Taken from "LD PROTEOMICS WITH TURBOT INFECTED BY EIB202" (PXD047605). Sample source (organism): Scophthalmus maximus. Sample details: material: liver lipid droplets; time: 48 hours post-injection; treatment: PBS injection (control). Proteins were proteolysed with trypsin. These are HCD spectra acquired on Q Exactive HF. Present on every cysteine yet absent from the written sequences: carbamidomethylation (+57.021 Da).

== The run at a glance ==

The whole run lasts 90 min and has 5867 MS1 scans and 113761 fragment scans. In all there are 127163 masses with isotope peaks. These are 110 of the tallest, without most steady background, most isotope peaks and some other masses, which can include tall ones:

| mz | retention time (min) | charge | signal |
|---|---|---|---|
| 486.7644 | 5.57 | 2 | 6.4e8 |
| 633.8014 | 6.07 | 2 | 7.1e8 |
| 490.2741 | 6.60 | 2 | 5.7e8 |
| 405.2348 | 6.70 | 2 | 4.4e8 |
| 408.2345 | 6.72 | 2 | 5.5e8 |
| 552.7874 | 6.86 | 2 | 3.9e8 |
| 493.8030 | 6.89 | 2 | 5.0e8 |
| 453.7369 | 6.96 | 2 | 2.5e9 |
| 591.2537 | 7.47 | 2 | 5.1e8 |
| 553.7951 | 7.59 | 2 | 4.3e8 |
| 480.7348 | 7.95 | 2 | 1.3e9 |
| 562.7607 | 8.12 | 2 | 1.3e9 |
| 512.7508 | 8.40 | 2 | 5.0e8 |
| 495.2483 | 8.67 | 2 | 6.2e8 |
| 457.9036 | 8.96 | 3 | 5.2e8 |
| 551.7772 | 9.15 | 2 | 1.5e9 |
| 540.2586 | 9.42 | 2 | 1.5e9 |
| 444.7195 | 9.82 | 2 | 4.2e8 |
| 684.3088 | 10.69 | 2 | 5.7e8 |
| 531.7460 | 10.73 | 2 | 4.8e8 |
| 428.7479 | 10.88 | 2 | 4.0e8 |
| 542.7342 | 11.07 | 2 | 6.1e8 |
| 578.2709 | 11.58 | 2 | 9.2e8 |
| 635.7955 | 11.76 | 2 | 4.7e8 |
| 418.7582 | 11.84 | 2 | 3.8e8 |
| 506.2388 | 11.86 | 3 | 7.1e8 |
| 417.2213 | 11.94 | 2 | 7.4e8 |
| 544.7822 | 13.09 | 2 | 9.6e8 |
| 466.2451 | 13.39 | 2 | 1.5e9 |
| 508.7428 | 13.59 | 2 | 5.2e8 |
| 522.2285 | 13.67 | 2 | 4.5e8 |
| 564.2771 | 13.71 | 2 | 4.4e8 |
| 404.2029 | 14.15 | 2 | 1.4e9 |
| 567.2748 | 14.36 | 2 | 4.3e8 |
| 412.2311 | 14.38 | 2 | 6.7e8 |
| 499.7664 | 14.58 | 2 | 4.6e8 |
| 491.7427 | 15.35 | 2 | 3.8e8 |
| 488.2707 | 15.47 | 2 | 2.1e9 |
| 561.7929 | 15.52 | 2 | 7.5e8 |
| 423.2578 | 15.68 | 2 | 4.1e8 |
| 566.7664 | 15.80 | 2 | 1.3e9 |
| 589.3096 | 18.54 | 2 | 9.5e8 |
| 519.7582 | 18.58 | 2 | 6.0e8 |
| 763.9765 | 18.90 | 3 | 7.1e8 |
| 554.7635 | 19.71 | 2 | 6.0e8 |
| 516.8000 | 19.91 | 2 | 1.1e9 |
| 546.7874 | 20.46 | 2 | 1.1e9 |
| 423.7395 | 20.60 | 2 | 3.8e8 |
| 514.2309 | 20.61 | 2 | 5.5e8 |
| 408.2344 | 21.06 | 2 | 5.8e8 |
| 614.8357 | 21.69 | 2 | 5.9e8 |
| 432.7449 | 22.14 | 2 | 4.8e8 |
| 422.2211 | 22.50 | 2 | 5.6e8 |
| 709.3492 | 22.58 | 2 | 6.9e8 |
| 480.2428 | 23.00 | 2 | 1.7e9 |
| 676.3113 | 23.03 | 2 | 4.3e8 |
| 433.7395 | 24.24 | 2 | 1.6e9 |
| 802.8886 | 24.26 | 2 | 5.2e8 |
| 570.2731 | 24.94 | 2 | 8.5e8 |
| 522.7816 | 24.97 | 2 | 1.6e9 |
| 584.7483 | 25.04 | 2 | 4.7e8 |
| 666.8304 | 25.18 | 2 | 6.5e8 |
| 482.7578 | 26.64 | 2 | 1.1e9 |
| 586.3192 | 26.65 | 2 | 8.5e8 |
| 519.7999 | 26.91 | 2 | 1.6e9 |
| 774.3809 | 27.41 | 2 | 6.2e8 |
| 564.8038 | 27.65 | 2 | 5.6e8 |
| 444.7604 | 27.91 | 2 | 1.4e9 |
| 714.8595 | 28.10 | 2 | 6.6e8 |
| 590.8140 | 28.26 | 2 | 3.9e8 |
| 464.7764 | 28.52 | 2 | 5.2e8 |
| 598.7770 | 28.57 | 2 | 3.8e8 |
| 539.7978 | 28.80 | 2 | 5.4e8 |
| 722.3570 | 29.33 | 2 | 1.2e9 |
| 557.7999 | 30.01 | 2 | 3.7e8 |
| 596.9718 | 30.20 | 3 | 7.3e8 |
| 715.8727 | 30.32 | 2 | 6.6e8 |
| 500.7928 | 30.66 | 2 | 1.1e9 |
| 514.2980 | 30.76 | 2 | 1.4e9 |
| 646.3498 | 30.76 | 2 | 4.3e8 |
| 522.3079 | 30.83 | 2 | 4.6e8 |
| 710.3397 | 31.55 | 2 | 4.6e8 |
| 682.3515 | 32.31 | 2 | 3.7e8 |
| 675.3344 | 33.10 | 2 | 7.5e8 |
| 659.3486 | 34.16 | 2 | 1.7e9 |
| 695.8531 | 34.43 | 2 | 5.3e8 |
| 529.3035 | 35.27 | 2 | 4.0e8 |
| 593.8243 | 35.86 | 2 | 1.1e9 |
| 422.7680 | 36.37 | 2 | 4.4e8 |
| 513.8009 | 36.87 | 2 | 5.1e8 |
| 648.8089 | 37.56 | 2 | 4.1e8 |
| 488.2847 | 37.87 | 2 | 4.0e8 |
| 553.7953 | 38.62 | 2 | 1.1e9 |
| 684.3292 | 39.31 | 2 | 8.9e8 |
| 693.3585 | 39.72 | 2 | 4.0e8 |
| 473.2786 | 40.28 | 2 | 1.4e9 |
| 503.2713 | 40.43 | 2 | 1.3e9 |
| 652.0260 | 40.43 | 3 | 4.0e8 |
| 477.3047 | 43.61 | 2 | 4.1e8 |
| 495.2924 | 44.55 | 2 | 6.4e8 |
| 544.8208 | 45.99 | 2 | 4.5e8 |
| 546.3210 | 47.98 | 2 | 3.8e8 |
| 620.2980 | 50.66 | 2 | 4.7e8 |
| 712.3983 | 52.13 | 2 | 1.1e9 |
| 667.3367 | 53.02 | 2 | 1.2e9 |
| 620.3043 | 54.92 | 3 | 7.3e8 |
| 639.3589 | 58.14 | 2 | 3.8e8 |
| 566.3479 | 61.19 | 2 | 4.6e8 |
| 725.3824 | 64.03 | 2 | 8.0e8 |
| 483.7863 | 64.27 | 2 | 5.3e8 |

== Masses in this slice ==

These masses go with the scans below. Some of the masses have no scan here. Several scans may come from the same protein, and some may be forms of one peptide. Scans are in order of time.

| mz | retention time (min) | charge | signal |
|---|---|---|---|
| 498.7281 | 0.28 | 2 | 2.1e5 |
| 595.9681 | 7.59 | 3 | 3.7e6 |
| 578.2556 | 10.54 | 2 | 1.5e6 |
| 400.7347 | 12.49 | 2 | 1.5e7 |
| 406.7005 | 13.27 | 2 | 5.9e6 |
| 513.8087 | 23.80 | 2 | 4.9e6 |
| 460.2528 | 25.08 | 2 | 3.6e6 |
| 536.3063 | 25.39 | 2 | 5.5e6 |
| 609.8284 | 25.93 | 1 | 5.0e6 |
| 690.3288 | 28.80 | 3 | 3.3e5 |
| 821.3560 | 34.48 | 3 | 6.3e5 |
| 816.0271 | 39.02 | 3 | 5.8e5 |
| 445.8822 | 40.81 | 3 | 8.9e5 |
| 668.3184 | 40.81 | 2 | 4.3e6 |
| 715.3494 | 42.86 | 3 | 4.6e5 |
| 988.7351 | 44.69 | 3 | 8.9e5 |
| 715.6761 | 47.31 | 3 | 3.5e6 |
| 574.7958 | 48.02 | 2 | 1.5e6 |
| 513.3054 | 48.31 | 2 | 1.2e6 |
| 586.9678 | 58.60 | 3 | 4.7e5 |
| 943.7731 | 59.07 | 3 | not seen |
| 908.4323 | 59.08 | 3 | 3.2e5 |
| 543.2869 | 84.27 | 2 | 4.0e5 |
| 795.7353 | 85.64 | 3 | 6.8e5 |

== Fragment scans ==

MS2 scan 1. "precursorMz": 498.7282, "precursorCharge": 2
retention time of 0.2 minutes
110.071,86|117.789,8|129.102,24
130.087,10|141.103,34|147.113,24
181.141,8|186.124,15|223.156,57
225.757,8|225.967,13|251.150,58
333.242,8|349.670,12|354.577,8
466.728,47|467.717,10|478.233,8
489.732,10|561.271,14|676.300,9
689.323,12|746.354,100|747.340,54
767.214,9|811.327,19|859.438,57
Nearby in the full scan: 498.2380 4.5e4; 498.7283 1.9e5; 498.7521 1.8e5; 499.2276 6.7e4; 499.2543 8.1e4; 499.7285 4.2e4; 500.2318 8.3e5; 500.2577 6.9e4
Interpreted peaks:
147.113  y1 +K
811.327  y6
186.124  b2 +KG
129.102  y1-H2O
130.087  y1-NH3
466.728  parent-CH4SO++
489.732  parent-H2O++
Top hit: KGDECLM(+15.99)K (prob. 0.35)

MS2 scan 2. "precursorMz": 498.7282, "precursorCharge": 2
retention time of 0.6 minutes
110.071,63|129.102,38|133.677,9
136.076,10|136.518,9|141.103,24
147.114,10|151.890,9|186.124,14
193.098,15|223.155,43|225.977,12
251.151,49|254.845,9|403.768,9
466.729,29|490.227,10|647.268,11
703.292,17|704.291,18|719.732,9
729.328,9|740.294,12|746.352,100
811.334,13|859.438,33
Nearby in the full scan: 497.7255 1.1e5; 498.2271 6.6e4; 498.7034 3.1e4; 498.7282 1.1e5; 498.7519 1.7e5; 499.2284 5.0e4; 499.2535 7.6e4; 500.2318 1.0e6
Interpreted peaks:
147.114  y1 +K
811.334  y6
186.124  b2 +KG
129.102  y1-H2O
466.729  parent-CH4SO++
Top hit: KGDECLM(+15.99)K (prob. 0.40)

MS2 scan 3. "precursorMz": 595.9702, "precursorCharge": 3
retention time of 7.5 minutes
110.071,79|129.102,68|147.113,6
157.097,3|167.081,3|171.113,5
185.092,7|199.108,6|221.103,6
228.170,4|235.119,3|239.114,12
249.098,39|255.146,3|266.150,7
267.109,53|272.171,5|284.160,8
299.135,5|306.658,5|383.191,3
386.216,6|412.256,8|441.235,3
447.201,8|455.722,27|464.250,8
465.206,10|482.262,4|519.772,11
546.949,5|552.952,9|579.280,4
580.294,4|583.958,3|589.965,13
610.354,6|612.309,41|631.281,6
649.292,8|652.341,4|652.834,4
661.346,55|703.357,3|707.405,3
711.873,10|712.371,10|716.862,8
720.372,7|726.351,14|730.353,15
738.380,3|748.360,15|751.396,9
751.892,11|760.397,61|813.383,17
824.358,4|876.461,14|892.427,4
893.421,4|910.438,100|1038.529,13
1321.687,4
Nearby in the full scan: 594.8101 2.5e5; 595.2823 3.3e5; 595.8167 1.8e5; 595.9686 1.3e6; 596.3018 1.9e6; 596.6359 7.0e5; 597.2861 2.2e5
Interpreted peaks:
272.171  y2 +PR
386.216  y3 +N
612.309  y5 +PE
306.658  y5++
726.351  y6 +N
813.383  y7 +S
910.438  y8 +P
455.722  y8++
1038.529  y9 +K
519.772  y9++
1321.687  y12 +PSV
661.346  y12++
711.873  y13++ +T
760.397  y14++ +P
552.952  y15+++ +H
267.109  b2 +(+42.01)-SH
465.206  b4 +PT
649.292  b6 +PS
748.360  b7 +V
876.461  b8 +K
255.146  y2-NH3
892.427  y8-H2O
893.421  y8-NH3
652.341  y12-H2O++
652.834  y12-NH3++
703.357  y13-NH3++
751.396  y14-H2O++
751.892  y14-NH3++
249.098  b2-H2O
447.201  b4-H2O
631.281  b6-H2O
730.353  b7-H2O
579.280  b11-NH3++
239.114  a2
720.372  a7
589.965  parent-H2O+++
157.097  int(PS-CO)
167.081  int(PS-H2O)
171.113  int(PT-CO)
185.092  int(PS)
199.108  int(PT)
228.170  int(VK)
235.119  int(HP)
266.150  int(PSV-H2O)
284.160  int(PSV)
299.135  int(PSN)
383.191  int(PTPS)
412.256  int(PSVK)
482.262  int(PTPSV)
610.354  int(PTPSVK)
110.071  imm H
712.371  y13++ M+1
Top hit: (+42.01)-SHPTPSVKPSNPENPR (prob. 0.99)

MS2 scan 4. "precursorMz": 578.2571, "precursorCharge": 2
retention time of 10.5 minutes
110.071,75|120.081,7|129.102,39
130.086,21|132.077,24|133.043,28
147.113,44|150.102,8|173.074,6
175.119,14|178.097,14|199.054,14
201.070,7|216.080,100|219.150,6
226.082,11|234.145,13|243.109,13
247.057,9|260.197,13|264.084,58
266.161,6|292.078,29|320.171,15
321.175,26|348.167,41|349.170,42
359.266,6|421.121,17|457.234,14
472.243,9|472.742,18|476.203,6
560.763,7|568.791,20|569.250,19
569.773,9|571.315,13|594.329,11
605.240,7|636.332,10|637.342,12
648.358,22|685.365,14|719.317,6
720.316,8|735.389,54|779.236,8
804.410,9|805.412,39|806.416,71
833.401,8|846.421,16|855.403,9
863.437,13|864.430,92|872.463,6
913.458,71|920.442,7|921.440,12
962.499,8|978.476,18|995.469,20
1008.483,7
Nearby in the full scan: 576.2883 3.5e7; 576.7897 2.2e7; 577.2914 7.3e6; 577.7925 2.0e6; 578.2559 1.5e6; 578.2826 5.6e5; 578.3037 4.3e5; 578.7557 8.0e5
Interpreted peaks:
147.113  y1 +K
260.197  y2 +I
359.266  y3 +V
648.358  y6 +SSD
735.389  y7 +S
864.430  y8 +E
995.469  y9 +M
292.078  b2 +CM
421.121  b3 +E
129.102  y1-H2O
130.086  y1-NH3
846.421  y8-H2O
779.236  b7-H2O
133.043  a1
264.084  a2
569.250  parent-H2O++
Top hit: CMESSSDVIK (prob. 0.99)

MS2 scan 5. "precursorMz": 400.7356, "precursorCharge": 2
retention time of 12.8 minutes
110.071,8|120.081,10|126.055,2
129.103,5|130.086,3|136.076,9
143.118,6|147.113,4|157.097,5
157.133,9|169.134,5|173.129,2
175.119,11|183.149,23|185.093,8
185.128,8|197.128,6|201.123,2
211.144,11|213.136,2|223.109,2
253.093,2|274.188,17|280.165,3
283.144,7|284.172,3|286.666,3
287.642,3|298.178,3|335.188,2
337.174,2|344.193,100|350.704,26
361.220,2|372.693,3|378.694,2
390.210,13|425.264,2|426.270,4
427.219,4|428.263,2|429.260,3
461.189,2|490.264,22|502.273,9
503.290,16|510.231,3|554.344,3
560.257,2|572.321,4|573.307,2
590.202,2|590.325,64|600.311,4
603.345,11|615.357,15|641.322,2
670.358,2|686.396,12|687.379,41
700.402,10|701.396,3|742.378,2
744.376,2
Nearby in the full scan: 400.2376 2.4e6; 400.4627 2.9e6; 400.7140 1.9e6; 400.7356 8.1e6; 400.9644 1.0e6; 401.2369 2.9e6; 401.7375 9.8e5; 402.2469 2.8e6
Interpreted peaks:
175.119  y1 +R
390.210  y3 +SQ
503.290  y4 +I
590.325  y5 +S
687.379  y6 +P
344.193  y6++
211.144  b2 +LP
298.178  b3 +S
572.321  y5-H2O
670.358  y6-NH3
335.188  y6-H2O++
280.165  b3-H2O
183.149  a2
157.097  int(PS-CO)
173.129  int(SI-CO)
185.093  int(PS)
201.123  int(SI)
Top hit: LPSISQR (prob. 0.85)

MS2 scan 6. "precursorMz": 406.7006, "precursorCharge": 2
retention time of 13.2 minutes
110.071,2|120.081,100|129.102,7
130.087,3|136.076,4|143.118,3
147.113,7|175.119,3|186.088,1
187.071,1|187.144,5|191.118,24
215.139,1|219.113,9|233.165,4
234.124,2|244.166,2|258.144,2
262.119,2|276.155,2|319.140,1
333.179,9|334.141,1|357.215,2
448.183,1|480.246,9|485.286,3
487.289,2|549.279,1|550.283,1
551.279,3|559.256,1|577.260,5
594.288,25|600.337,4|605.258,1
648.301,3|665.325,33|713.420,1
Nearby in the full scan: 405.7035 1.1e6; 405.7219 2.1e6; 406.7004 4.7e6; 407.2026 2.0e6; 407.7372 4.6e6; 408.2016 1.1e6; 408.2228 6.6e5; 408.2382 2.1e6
Interpreted peaks:
147.113  y1 +K
276.155  y2 +E
333.179  y3 +G
480.246  y4 +F
594.288  y5 +N
665.325  y6 +A
219.113  b2 +FA
129.102  y1-H2O
130.087  y1-NH3
258.144  y2-H2O
577.260  y5-NH3
648.301  y6-NH3
191.118  a2
186.088  int(AN)
187.071  int(GE)
234.124  int(NF-CO)
262.119  int(NF)
319.140  int(NFG)
334.141  int(FGE)
448.183  int(NFGE)
120.081  imm F
Top hit: FANFGEK (prob. 0.99)

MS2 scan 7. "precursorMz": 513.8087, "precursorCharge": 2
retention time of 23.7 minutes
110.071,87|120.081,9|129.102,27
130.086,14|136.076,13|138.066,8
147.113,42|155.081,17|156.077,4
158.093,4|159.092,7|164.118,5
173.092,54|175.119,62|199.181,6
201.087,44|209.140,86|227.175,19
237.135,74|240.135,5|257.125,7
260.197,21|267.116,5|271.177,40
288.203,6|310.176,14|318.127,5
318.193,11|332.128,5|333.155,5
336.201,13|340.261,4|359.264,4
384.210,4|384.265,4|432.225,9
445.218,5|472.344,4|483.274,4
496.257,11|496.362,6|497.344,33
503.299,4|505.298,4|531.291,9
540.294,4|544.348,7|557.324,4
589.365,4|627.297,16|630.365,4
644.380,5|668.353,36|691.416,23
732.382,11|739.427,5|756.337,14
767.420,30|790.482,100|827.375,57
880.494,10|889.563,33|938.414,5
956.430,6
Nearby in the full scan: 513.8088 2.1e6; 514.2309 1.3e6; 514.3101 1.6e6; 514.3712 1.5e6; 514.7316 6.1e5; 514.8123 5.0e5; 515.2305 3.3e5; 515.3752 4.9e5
Interpreted peaks:
147.113  y1 +K
260.197  y2 +L
359.264  y3 +V
544.348  y5 +GQ
691.416  y6 +F
790.482  y7 +V
889.563  y8 +V
237.135  b2 +HV
336.201  b3 +V
483.274  b4 +F
540.294  b5 +G
668.353  b6 +Q
767.420  b7 +V
384.210  b7++
880.494  b8 +L
129.102  y1-H2O
130.086  y1-NH3
318.193  b3-H2O
209.140  a2
739.427  a7
505.298  parent-NH3++
333.155  int(FGQ)
432.225  int(VFGQ)
110.071  imm H
120.081  imm F
Top hit: HVVFGQVLK (prob. 0.99)
Likely also present: AEAEMWYK/2 at m/z 514.23, with b2 201.087, y2 310.176, y3 496.257, y4 627.297, y5 756.337, y6 827.375

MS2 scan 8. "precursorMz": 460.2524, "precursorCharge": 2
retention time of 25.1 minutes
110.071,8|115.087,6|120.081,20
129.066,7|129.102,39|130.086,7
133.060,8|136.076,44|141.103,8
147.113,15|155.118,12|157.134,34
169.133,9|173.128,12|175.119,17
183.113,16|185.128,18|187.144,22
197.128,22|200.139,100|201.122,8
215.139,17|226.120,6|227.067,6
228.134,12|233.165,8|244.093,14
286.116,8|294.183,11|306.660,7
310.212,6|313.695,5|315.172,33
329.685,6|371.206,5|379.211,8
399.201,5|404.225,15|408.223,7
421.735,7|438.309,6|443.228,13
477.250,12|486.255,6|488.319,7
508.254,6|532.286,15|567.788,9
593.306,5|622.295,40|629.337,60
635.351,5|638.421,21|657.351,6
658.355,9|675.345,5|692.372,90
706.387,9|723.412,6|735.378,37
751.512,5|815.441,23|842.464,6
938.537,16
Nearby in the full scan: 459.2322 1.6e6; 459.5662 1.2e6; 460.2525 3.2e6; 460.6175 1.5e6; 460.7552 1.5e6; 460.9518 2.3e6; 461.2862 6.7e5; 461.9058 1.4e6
Interpreted peaks:
147.113  y1 +K
294.183  y2 +F
635.351  y5 +NNL
692.372  y6 +G
228.134  b2 +NI
399.201  b4 +GN
129.102  y1-H2O
130.086  y1-NH3
675.345  y6-NH3
200.139  a2
371.206  a4
286.116  int(GNN)
120.081  imm F
Top hit: NIGNNLFK (prob. 0.99)
Likely also present: VTLKPVLPQTQR/3 at m/z 460.62, with y1 175.119, b2 201.122, y3 404.225, y4 532.286, y5 629.337, b6 638.421, b7 751.512, y8 938.537

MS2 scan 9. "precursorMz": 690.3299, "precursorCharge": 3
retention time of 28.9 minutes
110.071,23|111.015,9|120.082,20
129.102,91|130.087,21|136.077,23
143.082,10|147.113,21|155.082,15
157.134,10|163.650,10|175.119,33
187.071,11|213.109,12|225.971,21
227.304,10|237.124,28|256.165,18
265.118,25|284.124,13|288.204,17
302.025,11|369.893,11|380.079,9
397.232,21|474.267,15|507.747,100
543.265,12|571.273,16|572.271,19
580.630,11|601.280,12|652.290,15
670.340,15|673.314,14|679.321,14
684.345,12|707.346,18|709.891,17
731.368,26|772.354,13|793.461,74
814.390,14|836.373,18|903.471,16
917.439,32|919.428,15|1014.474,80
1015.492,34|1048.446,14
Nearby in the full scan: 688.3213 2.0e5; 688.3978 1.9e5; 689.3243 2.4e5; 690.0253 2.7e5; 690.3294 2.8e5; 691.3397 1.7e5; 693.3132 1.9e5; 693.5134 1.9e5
Interpreted peaks:
175.119  y1 +R
288.204  y2 +I
474.267  y4 +GE
731.368  y6 +QE
917.439  y8 +GE
507.747  y9++ +P
543.265  y10++ +A
143.082  b2 +AA
256.165  b3 +L
571.273  b6 +EAD
670.340  b7 +V
284.124  int(DAP)
Top hit: AALEADVQADAPGEQEGEIR (prob. 0.99)

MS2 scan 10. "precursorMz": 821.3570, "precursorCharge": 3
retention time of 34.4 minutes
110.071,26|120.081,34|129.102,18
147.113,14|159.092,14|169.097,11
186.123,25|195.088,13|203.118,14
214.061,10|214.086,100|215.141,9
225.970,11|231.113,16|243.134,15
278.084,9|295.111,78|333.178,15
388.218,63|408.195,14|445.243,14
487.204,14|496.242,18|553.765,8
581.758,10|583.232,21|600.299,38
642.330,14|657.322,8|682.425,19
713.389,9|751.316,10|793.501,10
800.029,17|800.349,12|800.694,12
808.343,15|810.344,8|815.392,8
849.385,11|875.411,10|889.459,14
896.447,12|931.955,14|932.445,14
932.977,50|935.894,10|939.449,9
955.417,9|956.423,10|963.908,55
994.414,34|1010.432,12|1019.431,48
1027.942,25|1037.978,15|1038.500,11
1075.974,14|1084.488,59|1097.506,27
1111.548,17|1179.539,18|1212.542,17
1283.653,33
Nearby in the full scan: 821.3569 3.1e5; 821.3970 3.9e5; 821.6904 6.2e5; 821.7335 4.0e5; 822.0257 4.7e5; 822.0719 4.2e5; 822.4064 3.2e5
Interpreted peaks:
147.113  y1 +K
333.178  y3 +GE
496.242  y4 +Y
939.449  y9
1097.506  y11 +GT
1212.542  y12 +N(+0.98)
849.385  y16++
963.908  y19++ +GGD
1027.942  y20++ +Q
1084.488  y21++ +I
295.111  b2 +FM(+15.99)
408.195  b3 +I
129.102  y1-H2O
1019.431  y20-NH3++
1075.974  y21-NH3++
231.113  b2-CH4SO
810.344  b16-H2O++
800.029  parent-CH4SO+++
110.071  imm H
120.081  imm F
Top hit: FM(+15.99)IQGGDFSNHN(+0.98)GTGGESIYGEK (prob. 0.90)

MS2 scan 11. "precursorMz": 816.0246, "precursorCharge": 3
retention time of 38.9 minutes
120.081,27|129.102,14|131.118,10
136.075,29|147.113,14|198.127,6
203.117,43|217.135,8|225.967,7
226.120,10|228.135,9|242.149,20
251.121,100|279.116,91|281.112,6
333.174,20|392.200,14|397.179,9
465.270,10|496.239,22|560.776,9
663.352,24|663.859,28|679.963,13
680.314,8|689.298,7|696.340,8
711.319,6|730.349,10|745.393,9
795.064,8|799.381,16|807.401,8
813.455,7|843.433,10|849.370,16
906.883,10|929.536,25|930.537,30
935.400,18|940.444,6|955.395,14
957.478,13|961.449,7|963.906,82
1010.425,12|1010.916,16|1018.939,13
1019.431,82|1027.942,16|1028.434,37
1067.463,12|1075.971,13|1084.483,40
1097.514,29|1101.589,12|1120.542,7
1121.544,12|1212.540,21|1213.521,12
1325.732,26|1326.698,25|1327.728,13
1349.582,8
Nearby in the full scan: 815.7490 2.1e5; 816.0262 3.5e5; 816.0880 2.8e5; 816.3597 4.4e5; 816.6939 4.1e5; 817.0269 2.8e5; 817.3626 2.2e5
Against scan 10, this peptide measures about 16.00 Da lighter. Recurring here: that scan's y3, y4, y11, y12, y16++, y19++, y20++ and y21++. Shifted by that mass: scan 10's b2 to 279.116, b3 to 392.200.
Interpreted peaks:
147.113  y1 +K
333.174  y3 +GE
496.239  y4 +Y
1097.514  y11
1212.540  y12 +N(+0.98)
849.370  y16++
906.883  y17++ +D
935.400  y18++ +G
963.906  y19++ +G
1027.942  y20++ +Q
1084.483  y21++ +I
279.116  b2 +FM
392.200  b3 +I
129.102  y1-H2O
807.401  y7-H2O
955.395  y19-NH3++
1018.939  y20-H2O++
1019.431  y20-NH3++
1075.971  y21-NH3++
251.121  a2
242.149  int(IQ)
120.081  imm F
136.075  imm Y
Top hit: FMIQGGDFSNHN(+0.98)GTGGESIYGEK (prob. 0.98)

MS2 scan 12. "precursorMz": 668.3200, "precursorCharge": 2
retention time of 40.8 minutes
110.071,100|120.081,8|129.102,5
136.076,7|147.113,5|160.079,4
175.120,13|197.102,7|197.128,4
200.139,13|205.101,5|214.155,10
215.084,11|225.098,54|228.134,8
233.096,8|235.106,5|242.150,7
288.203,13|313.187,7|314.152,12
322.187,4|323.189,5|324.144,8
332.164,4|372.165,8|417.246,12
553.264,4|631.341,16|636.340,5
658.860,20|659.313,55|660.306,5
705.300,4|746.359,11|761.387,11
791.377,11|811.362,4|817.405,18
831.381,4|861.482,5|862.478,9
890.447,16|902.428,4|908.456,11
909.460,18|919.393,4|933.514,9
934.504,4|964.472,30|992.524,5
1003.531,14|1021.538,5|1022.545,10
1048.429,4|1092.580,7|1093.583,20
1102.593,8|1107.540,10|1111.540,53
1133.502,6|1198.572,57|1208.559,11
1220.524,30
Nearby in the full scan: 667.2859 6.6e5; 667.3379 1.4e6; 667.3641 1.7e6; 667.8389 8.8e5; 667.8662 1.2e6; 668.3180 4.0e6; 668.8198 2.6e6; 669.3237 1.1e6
Interpreted peaks:
175.120  y1 +R
288.203  y2 +L
417.246  y3 +E
631.341  y5 +VD
817.405  y7 +AD
964.472  y8 +F
1111.540  y9 +F
1198.572  y10 +S
225.098  b2 +HS
372.165  b3 +F
705.300  b6 +FAD
919.393  b8 +VD
1048.429  b9 +E
197.102  a2
659.313  parent-H2O++
235.106  int(SF)
110.071  imm H
120.081  imm F
Top hit: HSFFADVDELR (prob. 0.99)
Likely also present: QLALFNTNSAVR/2 at m/z 667.36, with b2 242.150, b3 313.187, y7 761.387, y8 908.456, y9 1021.538, y10 1092.580

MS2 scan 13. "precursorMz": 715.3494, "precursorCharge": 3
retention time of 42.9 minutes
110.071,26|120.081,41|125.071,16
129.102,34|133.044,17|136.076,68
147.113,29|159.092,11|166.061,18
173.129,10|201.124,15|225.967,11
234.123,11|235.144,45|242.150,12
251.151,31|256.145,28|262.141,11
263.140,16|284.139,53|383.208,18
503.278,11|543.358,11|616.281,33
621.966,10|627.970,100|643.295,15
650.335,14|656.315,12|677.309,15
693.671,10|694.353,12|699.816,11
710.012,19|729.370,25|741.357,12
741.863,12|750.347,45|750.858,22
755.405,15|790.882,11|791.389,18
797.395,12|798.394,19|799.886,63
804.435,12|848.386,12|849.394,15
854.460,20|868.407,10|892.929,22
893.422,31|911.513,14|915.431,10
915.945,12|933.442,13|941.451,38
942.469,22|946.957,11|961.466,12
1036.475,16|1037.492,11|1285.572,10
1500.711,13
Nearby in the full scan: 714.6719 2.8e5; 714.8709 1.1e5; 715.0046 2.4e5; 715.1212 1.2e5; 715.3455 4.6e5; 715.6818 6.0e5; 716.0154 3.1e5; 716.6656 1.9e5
Interpreted peaks:
147.113  y1 +K
262.141  y2 +D
503.278  y4 +LQ
848.386  y7 +TED
1285.572  y11
643.295  y11++
699.816  y12++ +I
750.347  y13++ +T
799.886  y14++ +V
892.929  y15++ +W
941.451  y16++ +P
627.970  y16+++
263.140  b2 +YV
129.102  y1-H2O
741.357  y13-H2O++
790.882  y14-H2O++
791.389  y14-NH3++
933.442  b16-NH3++
235.144  a2
383.208  int(VPW)
110.071  imm H
136.076  imm Y
159.092  imm W
741.863  y13-H2O++ M+1
Top hit: YVPWVTINGEHTEDLQDK (prob. 0.99)

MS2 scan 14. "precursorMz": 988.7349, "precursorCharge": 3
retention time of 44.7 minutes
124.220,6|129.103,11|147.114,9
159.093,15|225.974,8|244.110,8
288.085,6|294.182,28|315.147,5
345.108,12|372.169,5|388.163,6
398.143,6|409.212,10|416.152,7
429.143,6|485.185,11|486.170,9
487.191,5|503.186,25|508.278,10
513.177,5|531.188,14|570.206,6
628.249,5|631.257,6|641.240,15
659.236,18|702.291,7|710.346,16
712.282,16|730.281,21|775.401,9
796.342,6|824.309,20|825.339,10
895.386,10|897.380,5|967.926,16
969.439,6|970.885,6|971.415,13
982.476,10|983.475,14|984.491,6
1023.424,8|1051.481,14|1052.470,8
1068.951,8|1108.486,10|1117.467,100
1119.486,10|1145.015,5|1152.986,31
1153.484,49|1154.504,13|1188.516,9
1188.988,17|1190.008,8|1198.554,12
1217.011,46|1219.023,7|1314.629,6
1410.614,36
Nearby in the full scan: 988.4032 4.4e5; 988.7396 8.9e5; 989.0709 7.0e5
Interpreted peaks:
147.114  y1 +K
294.182  y2 +F
409.212  y3 +D
508.278  y4 +V
710.346  y6 +SD
1051.481  y9 +PED
1198.554  y10 +F
1410.614  y12 +PD
967.926  y18++
1068.951  y20++ +SD
1117.467  y21++ +P
1152.986  y22++ +A
1188.516  y23++ +A
1217.011  y24++ +G
288.085  b3 +DGD
345.108  b4 +G
531.188  b5 +W
659.236  b7 +GA
730.281  b8 +A
129.103  y1-H2O
513.177  b5-H2O
570.206  b6-H2O
641.240  b7-H2O
712.282  b8-H2O
702.291  a8
244.110  int(GW)
315.147  int(WGA)
372.169  int(GWGA)
159.093  imm W
1153.484  y22++ M+1
Top hit: DGDGWGAAPSDGSGDAHPDFPEDSDVDFK at M+1 (prob. 0.90)

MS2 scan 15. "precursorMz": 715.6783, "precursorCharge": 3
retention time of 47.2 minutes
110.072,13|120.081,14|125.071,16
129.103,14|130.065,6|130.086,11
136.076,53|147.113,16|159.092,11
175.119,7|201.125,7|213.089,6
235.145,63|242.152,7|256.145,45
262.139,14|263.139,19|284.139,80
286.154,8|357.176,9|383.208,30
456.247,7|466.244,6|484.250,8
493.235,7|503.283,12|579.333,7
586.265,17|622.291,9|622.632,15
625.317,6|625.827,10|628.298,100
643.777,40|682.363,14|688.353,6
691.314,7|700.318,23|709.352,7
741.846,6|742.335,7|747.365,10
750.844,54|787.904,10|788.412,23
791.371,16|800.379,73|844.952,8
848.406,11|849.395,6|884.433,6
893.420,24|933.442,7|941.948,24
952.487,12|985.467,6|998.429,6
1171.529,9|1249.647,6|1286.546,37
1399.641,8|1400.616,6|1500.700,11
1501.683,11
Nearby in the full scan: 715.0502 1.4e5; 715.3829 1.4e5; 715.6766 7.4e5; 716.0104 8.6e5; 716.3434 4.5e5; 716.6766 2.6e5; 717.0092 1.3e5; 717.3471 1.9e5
Against scan 13, the neutral mass is about 0.99 Da heavier. The peaks in common include scan 13's b2, y1, y2, y4 and y7. Shifted by that mass, divided by the ion's charge: that scan's y11 to 1286.546, y11++ to 643.777, y12++ to 700.318, y13++ to 750.844, y14++ to 800.379.
Interpreted peaks:
147.113  y1 +K
262.139  y2 +D
503.283  y4 +LQ
747.365  y6 +ED
848.406  y7 +T
985.467  y8 +H
493.235  y8++
1171.529  y10 +GE
586.265  y10++
1286.546  y11 +N(+0.98)
643.777  y11++
1399.641  y12 +I
700.318  y12++
1500.700  y13 +T
750.844  y13++
800.379  y14++ +V
893.420  y15++ +W
941.948  y16++ +P
628.298  y16+++
263.139  b2 +YV
129.103  y1-H2O
130.086  y1-NH3
741.846  y13-H2O++
742.335  y13-NH3++
791.371  y14-H2O++
691.314  b12-NH3++
933.442  b16-H2O++
235.145  a2
201.125  int(VT)
242.152  int(LQ)
256.145  int(PW-CO)
284.139  int(PW)
286.154  int(WV)
357.176  int(DLQ)
383.208  int(VPW)
110.072  imm H
136.076  imm Y
159.092  imm W
Top hit: YVPWVTIN(+0.98)GEHTEDLQDK (prob. 0.99)

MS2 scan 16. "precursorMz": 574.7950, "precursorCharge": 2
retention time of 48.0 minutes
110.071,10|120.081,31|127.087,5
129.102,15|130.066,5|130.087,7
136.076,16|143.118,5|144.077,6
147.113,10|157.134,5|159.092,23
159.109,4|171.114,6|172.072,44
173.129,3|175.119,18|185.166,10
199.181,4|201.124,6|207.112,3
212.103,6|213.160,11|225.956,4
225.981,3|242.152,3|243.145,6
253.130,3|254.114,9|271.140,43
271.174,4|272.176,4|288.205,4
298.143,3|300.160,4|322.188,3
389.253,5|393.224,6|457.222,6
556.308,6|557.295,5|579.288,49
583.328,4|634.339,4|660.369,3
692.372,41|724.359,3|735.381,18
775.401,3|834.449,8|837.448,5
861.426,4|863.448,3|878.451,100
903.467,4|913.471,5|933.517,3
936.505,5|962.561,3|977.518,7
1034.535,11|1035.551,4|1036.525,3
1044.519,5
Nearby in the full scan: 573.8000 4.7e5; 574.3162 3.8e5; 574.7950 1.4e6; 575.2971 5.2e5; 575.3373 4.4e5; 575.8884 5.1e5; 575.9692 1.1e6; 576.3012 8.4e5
Interpreted peaks:
175.119  y1 +R
322.188  y2 +F
393.224  y3 +A
579.288  y5 +GE
692.372  y6 +L
878.451  y7 +W
977.518  y8 +V
1034.535  y9 +G
172.072  b2 +NG
271.140  b3 +V
457.222  b4 +W
861.426  y7-NH3
253.130  b3-H2O
254.114  b3-NH3
144.077  a2
243.145  a3
143.118  int(LG-CO)
171.114  int(LG)
120.081  imm F
159.092  imm W
Top hit: NGVWLGEAFR (prob. 0.99)

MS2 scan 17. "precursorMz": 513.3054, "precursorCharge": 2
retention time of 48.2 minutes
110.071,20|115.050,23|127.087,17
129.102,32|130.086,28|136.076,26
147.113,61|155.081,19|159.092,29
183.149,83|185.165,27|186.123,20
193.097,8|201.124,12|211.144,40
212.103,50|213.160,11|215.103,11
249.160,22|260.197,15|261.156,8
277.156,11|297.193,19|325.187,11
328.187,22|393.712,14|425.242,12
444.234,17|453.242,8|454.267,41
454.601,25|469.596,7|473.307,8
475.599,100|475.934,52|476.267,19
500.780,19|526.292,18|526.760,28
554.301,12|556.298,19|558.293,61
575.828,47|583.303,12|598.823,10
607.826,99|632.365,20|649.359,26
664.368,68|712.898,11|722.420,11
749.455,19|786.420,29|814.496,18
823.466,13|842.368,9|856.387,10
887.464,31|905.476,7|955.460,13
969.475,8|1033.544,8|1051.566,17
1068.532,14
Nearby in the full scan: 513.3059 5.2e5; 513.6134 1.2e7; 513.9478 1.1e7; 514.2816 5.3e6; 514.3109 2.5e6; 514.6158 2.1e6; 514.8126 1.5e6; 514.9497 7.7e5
Interpreted peaks: -
Top hit: unidentified
Seems to contain ions of: GGPLVDLTHEM(+15.99)LLK/3 at m/z 513.61, with b2 115.050, y1 147.113, b3 212.103, y2 260.197, b4 325.187, y5 649.359, y6 786.420, y7 887.464

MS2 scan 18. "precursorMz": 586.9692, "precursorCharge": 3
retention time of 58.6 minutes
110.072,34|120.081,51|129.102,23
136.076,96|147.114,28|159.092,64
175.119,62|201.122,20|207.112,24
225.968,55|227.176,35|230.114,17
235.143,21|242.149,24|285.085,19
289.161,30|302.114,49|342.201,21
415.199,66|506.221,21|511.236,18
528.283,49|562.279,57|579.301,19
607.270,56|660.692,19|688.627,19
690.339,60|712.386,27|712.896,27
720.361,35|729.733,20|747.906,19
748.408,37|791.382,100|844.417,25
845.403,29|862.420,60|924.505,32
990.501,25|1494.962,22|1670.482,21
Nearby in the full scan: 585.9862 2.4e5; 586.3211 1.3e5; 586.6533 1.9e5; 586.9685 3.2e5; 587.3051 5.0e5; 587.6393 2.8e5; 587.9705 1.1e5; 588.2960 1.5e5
Interpreted peaks:
175.119  y1 +R
289.161  y2 +N
562.279  y4 +CL
690.339  y5 +Q
791.382  y6 +T
862.420  y7 +A
302.114  b2 +WD
415.199  b3 +I
528.283  b4 +L
844.417  y7-H2O
845.403  y7-NH3
227.176  int(IL)
230.114  int(TQ)
242.149  int(IQ)
342.201  int(DIL)
159.092  imm W
Top hit: WDILIQQATQCLNR (prob. 0.99)

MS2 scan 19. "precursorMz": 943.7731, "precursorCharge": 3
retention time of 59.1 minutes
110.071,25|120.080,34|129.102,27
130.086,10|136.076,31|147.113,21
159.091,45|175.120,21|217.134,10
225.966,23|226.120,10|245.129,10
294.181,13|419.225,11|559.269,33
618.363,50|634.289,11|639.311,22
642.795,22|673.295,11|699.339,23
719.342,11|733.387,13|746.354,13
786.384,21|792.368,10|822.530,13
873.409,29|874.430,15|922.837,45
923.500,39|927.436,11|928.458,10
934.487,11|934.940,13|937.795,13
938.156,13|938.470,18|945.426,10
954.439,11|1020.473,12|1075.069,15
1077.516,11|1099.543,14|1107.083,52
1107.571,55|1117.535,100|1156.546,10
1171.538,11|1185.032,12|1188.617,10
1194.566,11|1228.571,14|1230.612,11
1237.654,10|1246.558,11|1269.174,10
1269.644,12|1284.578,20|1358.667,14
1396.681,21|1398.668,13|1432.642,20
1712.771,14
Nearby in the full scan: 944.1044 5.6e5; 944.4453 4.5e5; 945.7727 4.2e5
Interpreted peaks:
147.113  y1 +K
419.225  y5
639.311  y7 +GY
786.384  y8 +F
873.409  y9 +S
1020.473  y10 +F
1117.535  y11 +P
559.269  y11++
1432.642  y14 +GEE
1284.578  b11
642.795  b11++
699.339  b12++ +L
792.368  b14++ +GE
1712.771  b15 +E
129.102  y1-H2O
130.086  y1-NH3
1228.571  y12-H2O
1185.032  y22-NH3++
217.134  int(PF-CO)
245.129  int(PF)
110.071  imm H
120.080  imm F
136.076  imm Y
159.091  imm W
Top hit: IGWSLNHCSTQLGEEPFSFGYGGTGK (prob. 0.90)

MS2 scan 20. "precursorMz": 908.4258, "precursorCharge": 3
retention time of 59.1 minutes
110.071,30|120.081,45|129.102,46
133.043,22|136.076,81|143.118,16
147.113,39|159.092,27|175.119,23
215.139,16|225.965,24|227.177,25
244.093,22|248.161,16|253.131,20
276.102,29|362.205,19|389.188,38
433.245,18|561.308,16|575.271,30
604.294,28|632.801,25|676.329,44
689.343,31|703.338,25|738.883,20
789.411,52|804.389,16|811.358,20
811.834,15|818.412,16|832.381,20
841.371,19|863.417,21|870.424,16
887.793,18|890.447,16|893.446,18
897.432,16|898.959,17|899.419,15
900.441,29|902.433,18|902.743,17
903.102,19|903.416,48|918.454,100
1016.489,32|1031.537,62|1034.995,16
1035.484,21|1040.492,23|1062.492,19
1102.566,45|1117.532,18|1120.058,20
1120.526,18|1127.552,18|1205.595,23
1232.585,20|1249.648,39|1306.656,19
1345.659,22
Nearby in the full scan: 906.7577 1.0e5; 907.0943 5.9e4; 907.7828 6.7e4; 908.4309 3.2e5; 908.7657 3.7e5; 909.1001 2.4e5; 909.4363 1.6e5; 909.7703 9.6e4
Interpreted peaks:
147.113  y1 +K
248.161  y2 +T
362.205  y3 +N
433.245  y4 +A
561.308  y5 +Q
676.329  y6 +D
789.411  y7 +L
918.454  y8 +E
1031.537  y9 +I
1102.566  y10 +A
1345.659  y12 +NE
276.102  b2 +M(+15.99)Q
389.188  b3 +L
575.271  b4 +W
832.381  b6 +QE
903.416  b7 +A
1016.489  b8 +L
129.102  y1-H2O
900.441  y8-H2O
902.743  parent-NH3+++
244.093  int(NE)
133.043  imm C(cam)
159.092  imm W
Top hit: M(+15.99)QLWQEALDSCNEAIELDQANTK (prob. 0.90)

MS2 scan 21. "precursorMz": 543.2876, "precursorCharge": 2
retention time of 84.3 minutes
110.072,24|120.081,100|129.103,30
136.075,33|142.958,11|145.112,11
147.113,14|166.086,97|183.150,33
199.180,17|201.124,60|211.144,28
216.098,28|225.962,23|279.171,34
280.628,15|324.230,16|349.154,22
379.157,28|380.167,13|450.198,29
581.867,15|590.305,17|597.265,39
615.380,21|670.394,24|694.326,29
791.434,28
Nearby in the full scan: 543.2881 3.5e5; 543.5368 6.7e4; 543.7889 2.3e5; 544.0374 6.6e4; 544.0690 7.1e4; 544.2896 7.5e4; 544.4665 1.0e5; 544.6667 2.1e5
Interpreted peaks:
166.086  y1 +F
279.171  y2 +I
216.098  b2 +TN
379.157  b3 +Y
450.198  b4 +A
597.265  b5 +F
694.326  b6 +P
183.150  int(PI-CO)
211.144  int(PI)
324.230  int(PII)
120.081  imm F
136.075  imm Y
Top hit: TNYAFPIIF (prob. 0.99)

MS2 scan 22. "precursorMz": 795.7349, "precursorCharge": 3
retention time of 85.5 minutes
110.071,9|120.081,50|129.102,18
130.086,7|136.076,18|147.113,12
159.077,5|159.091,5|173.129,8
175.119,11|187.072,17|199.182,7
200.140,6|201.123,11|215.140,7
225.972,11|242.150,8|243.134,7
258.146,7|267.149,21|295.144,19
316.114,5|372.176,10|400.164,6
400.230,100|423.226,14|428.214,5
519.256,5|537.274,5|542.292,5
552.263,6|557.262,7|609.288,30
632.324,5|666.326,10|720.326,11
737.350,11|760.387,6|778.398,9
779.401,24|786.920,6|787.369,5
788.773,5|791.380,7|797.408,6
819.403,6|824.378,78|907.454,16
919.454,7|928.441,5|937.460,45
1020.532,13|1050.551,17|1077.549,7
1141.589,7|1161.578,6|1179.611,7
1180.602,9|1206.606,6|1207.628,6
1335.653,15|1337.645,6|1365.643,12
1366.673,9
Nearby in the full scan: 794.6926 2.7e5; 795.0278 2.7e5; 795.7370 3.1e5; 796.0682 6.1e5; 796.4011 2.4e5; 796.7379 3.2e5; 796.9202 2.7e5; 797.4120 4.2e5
Interpreted peaks:
147.113  y1 +K
423.226  y3 +FE
552.263  y4 +E
609.288  y5 +G
737.350  y6 +Q
824.378  y7 +S
937.460  y8 +L
1050.551  y9 +L
1179.611  y10 +E
1365.643  y12 +GE
295.144  b2 +FF
537.274  b4 +LE
666.326  b5 +E
779.401  b6 +I
907.454  b7 +Q
1020.532  b8 +L
1077.549  b9 +G
1206.606  b10 +E
1335.653  b11 +E
129.102  y1-H2O
130.086  y1-NH3
258.146  y2-H2O
720.326  y6-NH3
919.454  y8-H2O
1161.578  y10-H2O
519.256  b4-H2O
267.149  a2
159.077  int(GE-CO)
173.129  int(LS-CO)
187.072  int(GE)
201.123  int(LS)
215.140  int(LE-CO)
242.150  int(IQ)
243.134  int(LE)
316.114  int(GEE)
372.176  int(LEE)
428.214  int(QLGE)
120.081  imm F
Top hit: FFLEEIQLGEELLSQGEFEK (prob. 0.99)

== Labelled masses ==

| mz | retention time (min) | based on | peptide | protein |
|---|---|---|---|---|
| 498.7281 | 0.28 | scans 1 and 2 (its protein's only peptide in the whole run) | KGDECLM(+15.99)K (only a guess) | PSKH1, if the peptide is right (rests on one peptide) |
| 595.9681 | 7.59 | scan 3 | (+42.01)-SHPTPSVKPSNPENPR | PPID |
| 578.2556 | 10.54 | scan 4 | CMESSSDVIK | Multifunctional fusion protein (A0A2U9BKS3) |
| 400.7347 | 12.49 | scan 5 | LPSISQR | Putative mitochondrial import receptor subunit TOM20-like (A0A2U9CHB0) |
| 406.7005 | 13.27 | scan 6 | FANFGEK | Putative heterogeneous nuclear ribonucleoprotein U-like protein 1 (A0A2U9B407) |
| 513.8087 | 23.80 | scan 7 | HVVFGQVLK | PPID |
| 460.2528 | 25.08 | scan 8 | NIGNNLFK | PPID |
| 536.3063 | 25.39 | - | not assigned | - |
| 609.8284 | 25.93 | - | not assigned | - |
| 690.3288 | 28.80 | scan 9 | AALEADVQADAPGEQEGEIR | Putative heterogeneous nuclear ribonucleoprotein U-like protein 1 (A0A2U9B407) |
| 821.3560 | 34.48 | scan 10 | FM(+15.99)IQGGDFSNHN(+0.98)GTGGESIYGEK | PPID |
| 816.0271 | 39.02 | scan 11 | FMIQGGDFSNHN(+0.98)GTGGESIYGEK | PPID |
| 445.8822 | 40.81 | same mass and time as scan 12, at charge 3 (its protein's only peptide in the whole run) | HSFFADVDELR | Uncharacterized protein (A0A6A4RUX7) (rests on one peptide) |
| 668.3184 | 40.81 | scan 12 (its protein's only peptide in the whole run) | HSFFADVDELR | Uncharacterized protein (A0A6A4RUX7) (rests on one peptide) |
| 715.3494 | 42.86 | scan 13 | YVPWVTINGEHTEDLQDK | Multifunctional fusion protein (A0A2U9BKS3) |
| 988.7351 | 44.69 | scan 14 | DGDGWGAAPSDGSGDAHPDFPEDSDVDFK at M+1 | PPID |
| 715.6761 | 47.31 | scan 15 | YVPWVTIN(+0.98)GEHTEDLQDK | Multifunctional fusion protein (A0A2U9BKS3) |
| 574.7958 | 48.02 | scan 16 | NGVWLGEAFR | Putative heterogeneous nuclear ribonucleoprotein U-like protein 1 (A0A2U9B407) |
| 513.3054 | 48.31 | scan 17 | not assigned | - |
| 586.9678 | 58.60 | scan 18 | WDILIQQATQCLNR | Putative heterogeneous nuclear ribonucleoprotein U-like protein 1 (A0A2U9B407) |
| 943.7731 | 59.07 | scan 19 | IGWSLNHCSTQLGEEPFSFGYGGTGK | Putative heterogeneous nuclear ribonucleoprotein U-like protein 1 (A0A2U9B407) |
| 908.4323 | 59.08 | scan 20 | M(+15.99)QLWQEALDSCNEAIELDQANTK | PPID |
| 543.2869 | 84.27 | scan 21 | TNYAFPIIF | Multifunctional fusion protein (A0A2U9BKS3) |
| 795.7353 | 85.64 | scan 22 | FFLEEIQLGEELLSQGEFEK | Putative mitochondrial import receptor subunit TOM20-like (A0A2U9CHB0) |

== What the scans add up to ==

- Scans 3, 7, 8, 10, 11, 14 and 20: 6 peptides of Peptidyl-prolyl cis-trans isomerase D (PPID, A0A2U9C7L2). These scans cover residues 2-17, 80-102, 146-154, 186-214, 228-235 and 286-308 of its 370 residues.
- Scans 4, 13, 15 and 21: 3 peptides of Multifunctional fusion protein (SMAX5B_006362, A0A2U9BKS3). These scans cover residues 136-154 and 201-218 of its 1060 residues.
- Scans 5 and 22: 2 peptides of Putative mitochondrial import receptor subunit TOM20-like (SMAX5B_016871, A0A2U9CHB0). These scans cover residues 72-91 and 129-135 of its 148 residues.
- Scans 6, 9, 16, 18 and 19: 5 peptides of Putative heterogeneous nuclear ribonucleoprotein U-like protein 1 (SMAX5B_019816, A0A2U9B407). These scans cover residues 37-56, 389-414, 421-427, 453-462 and 582-595 of its 933 residues.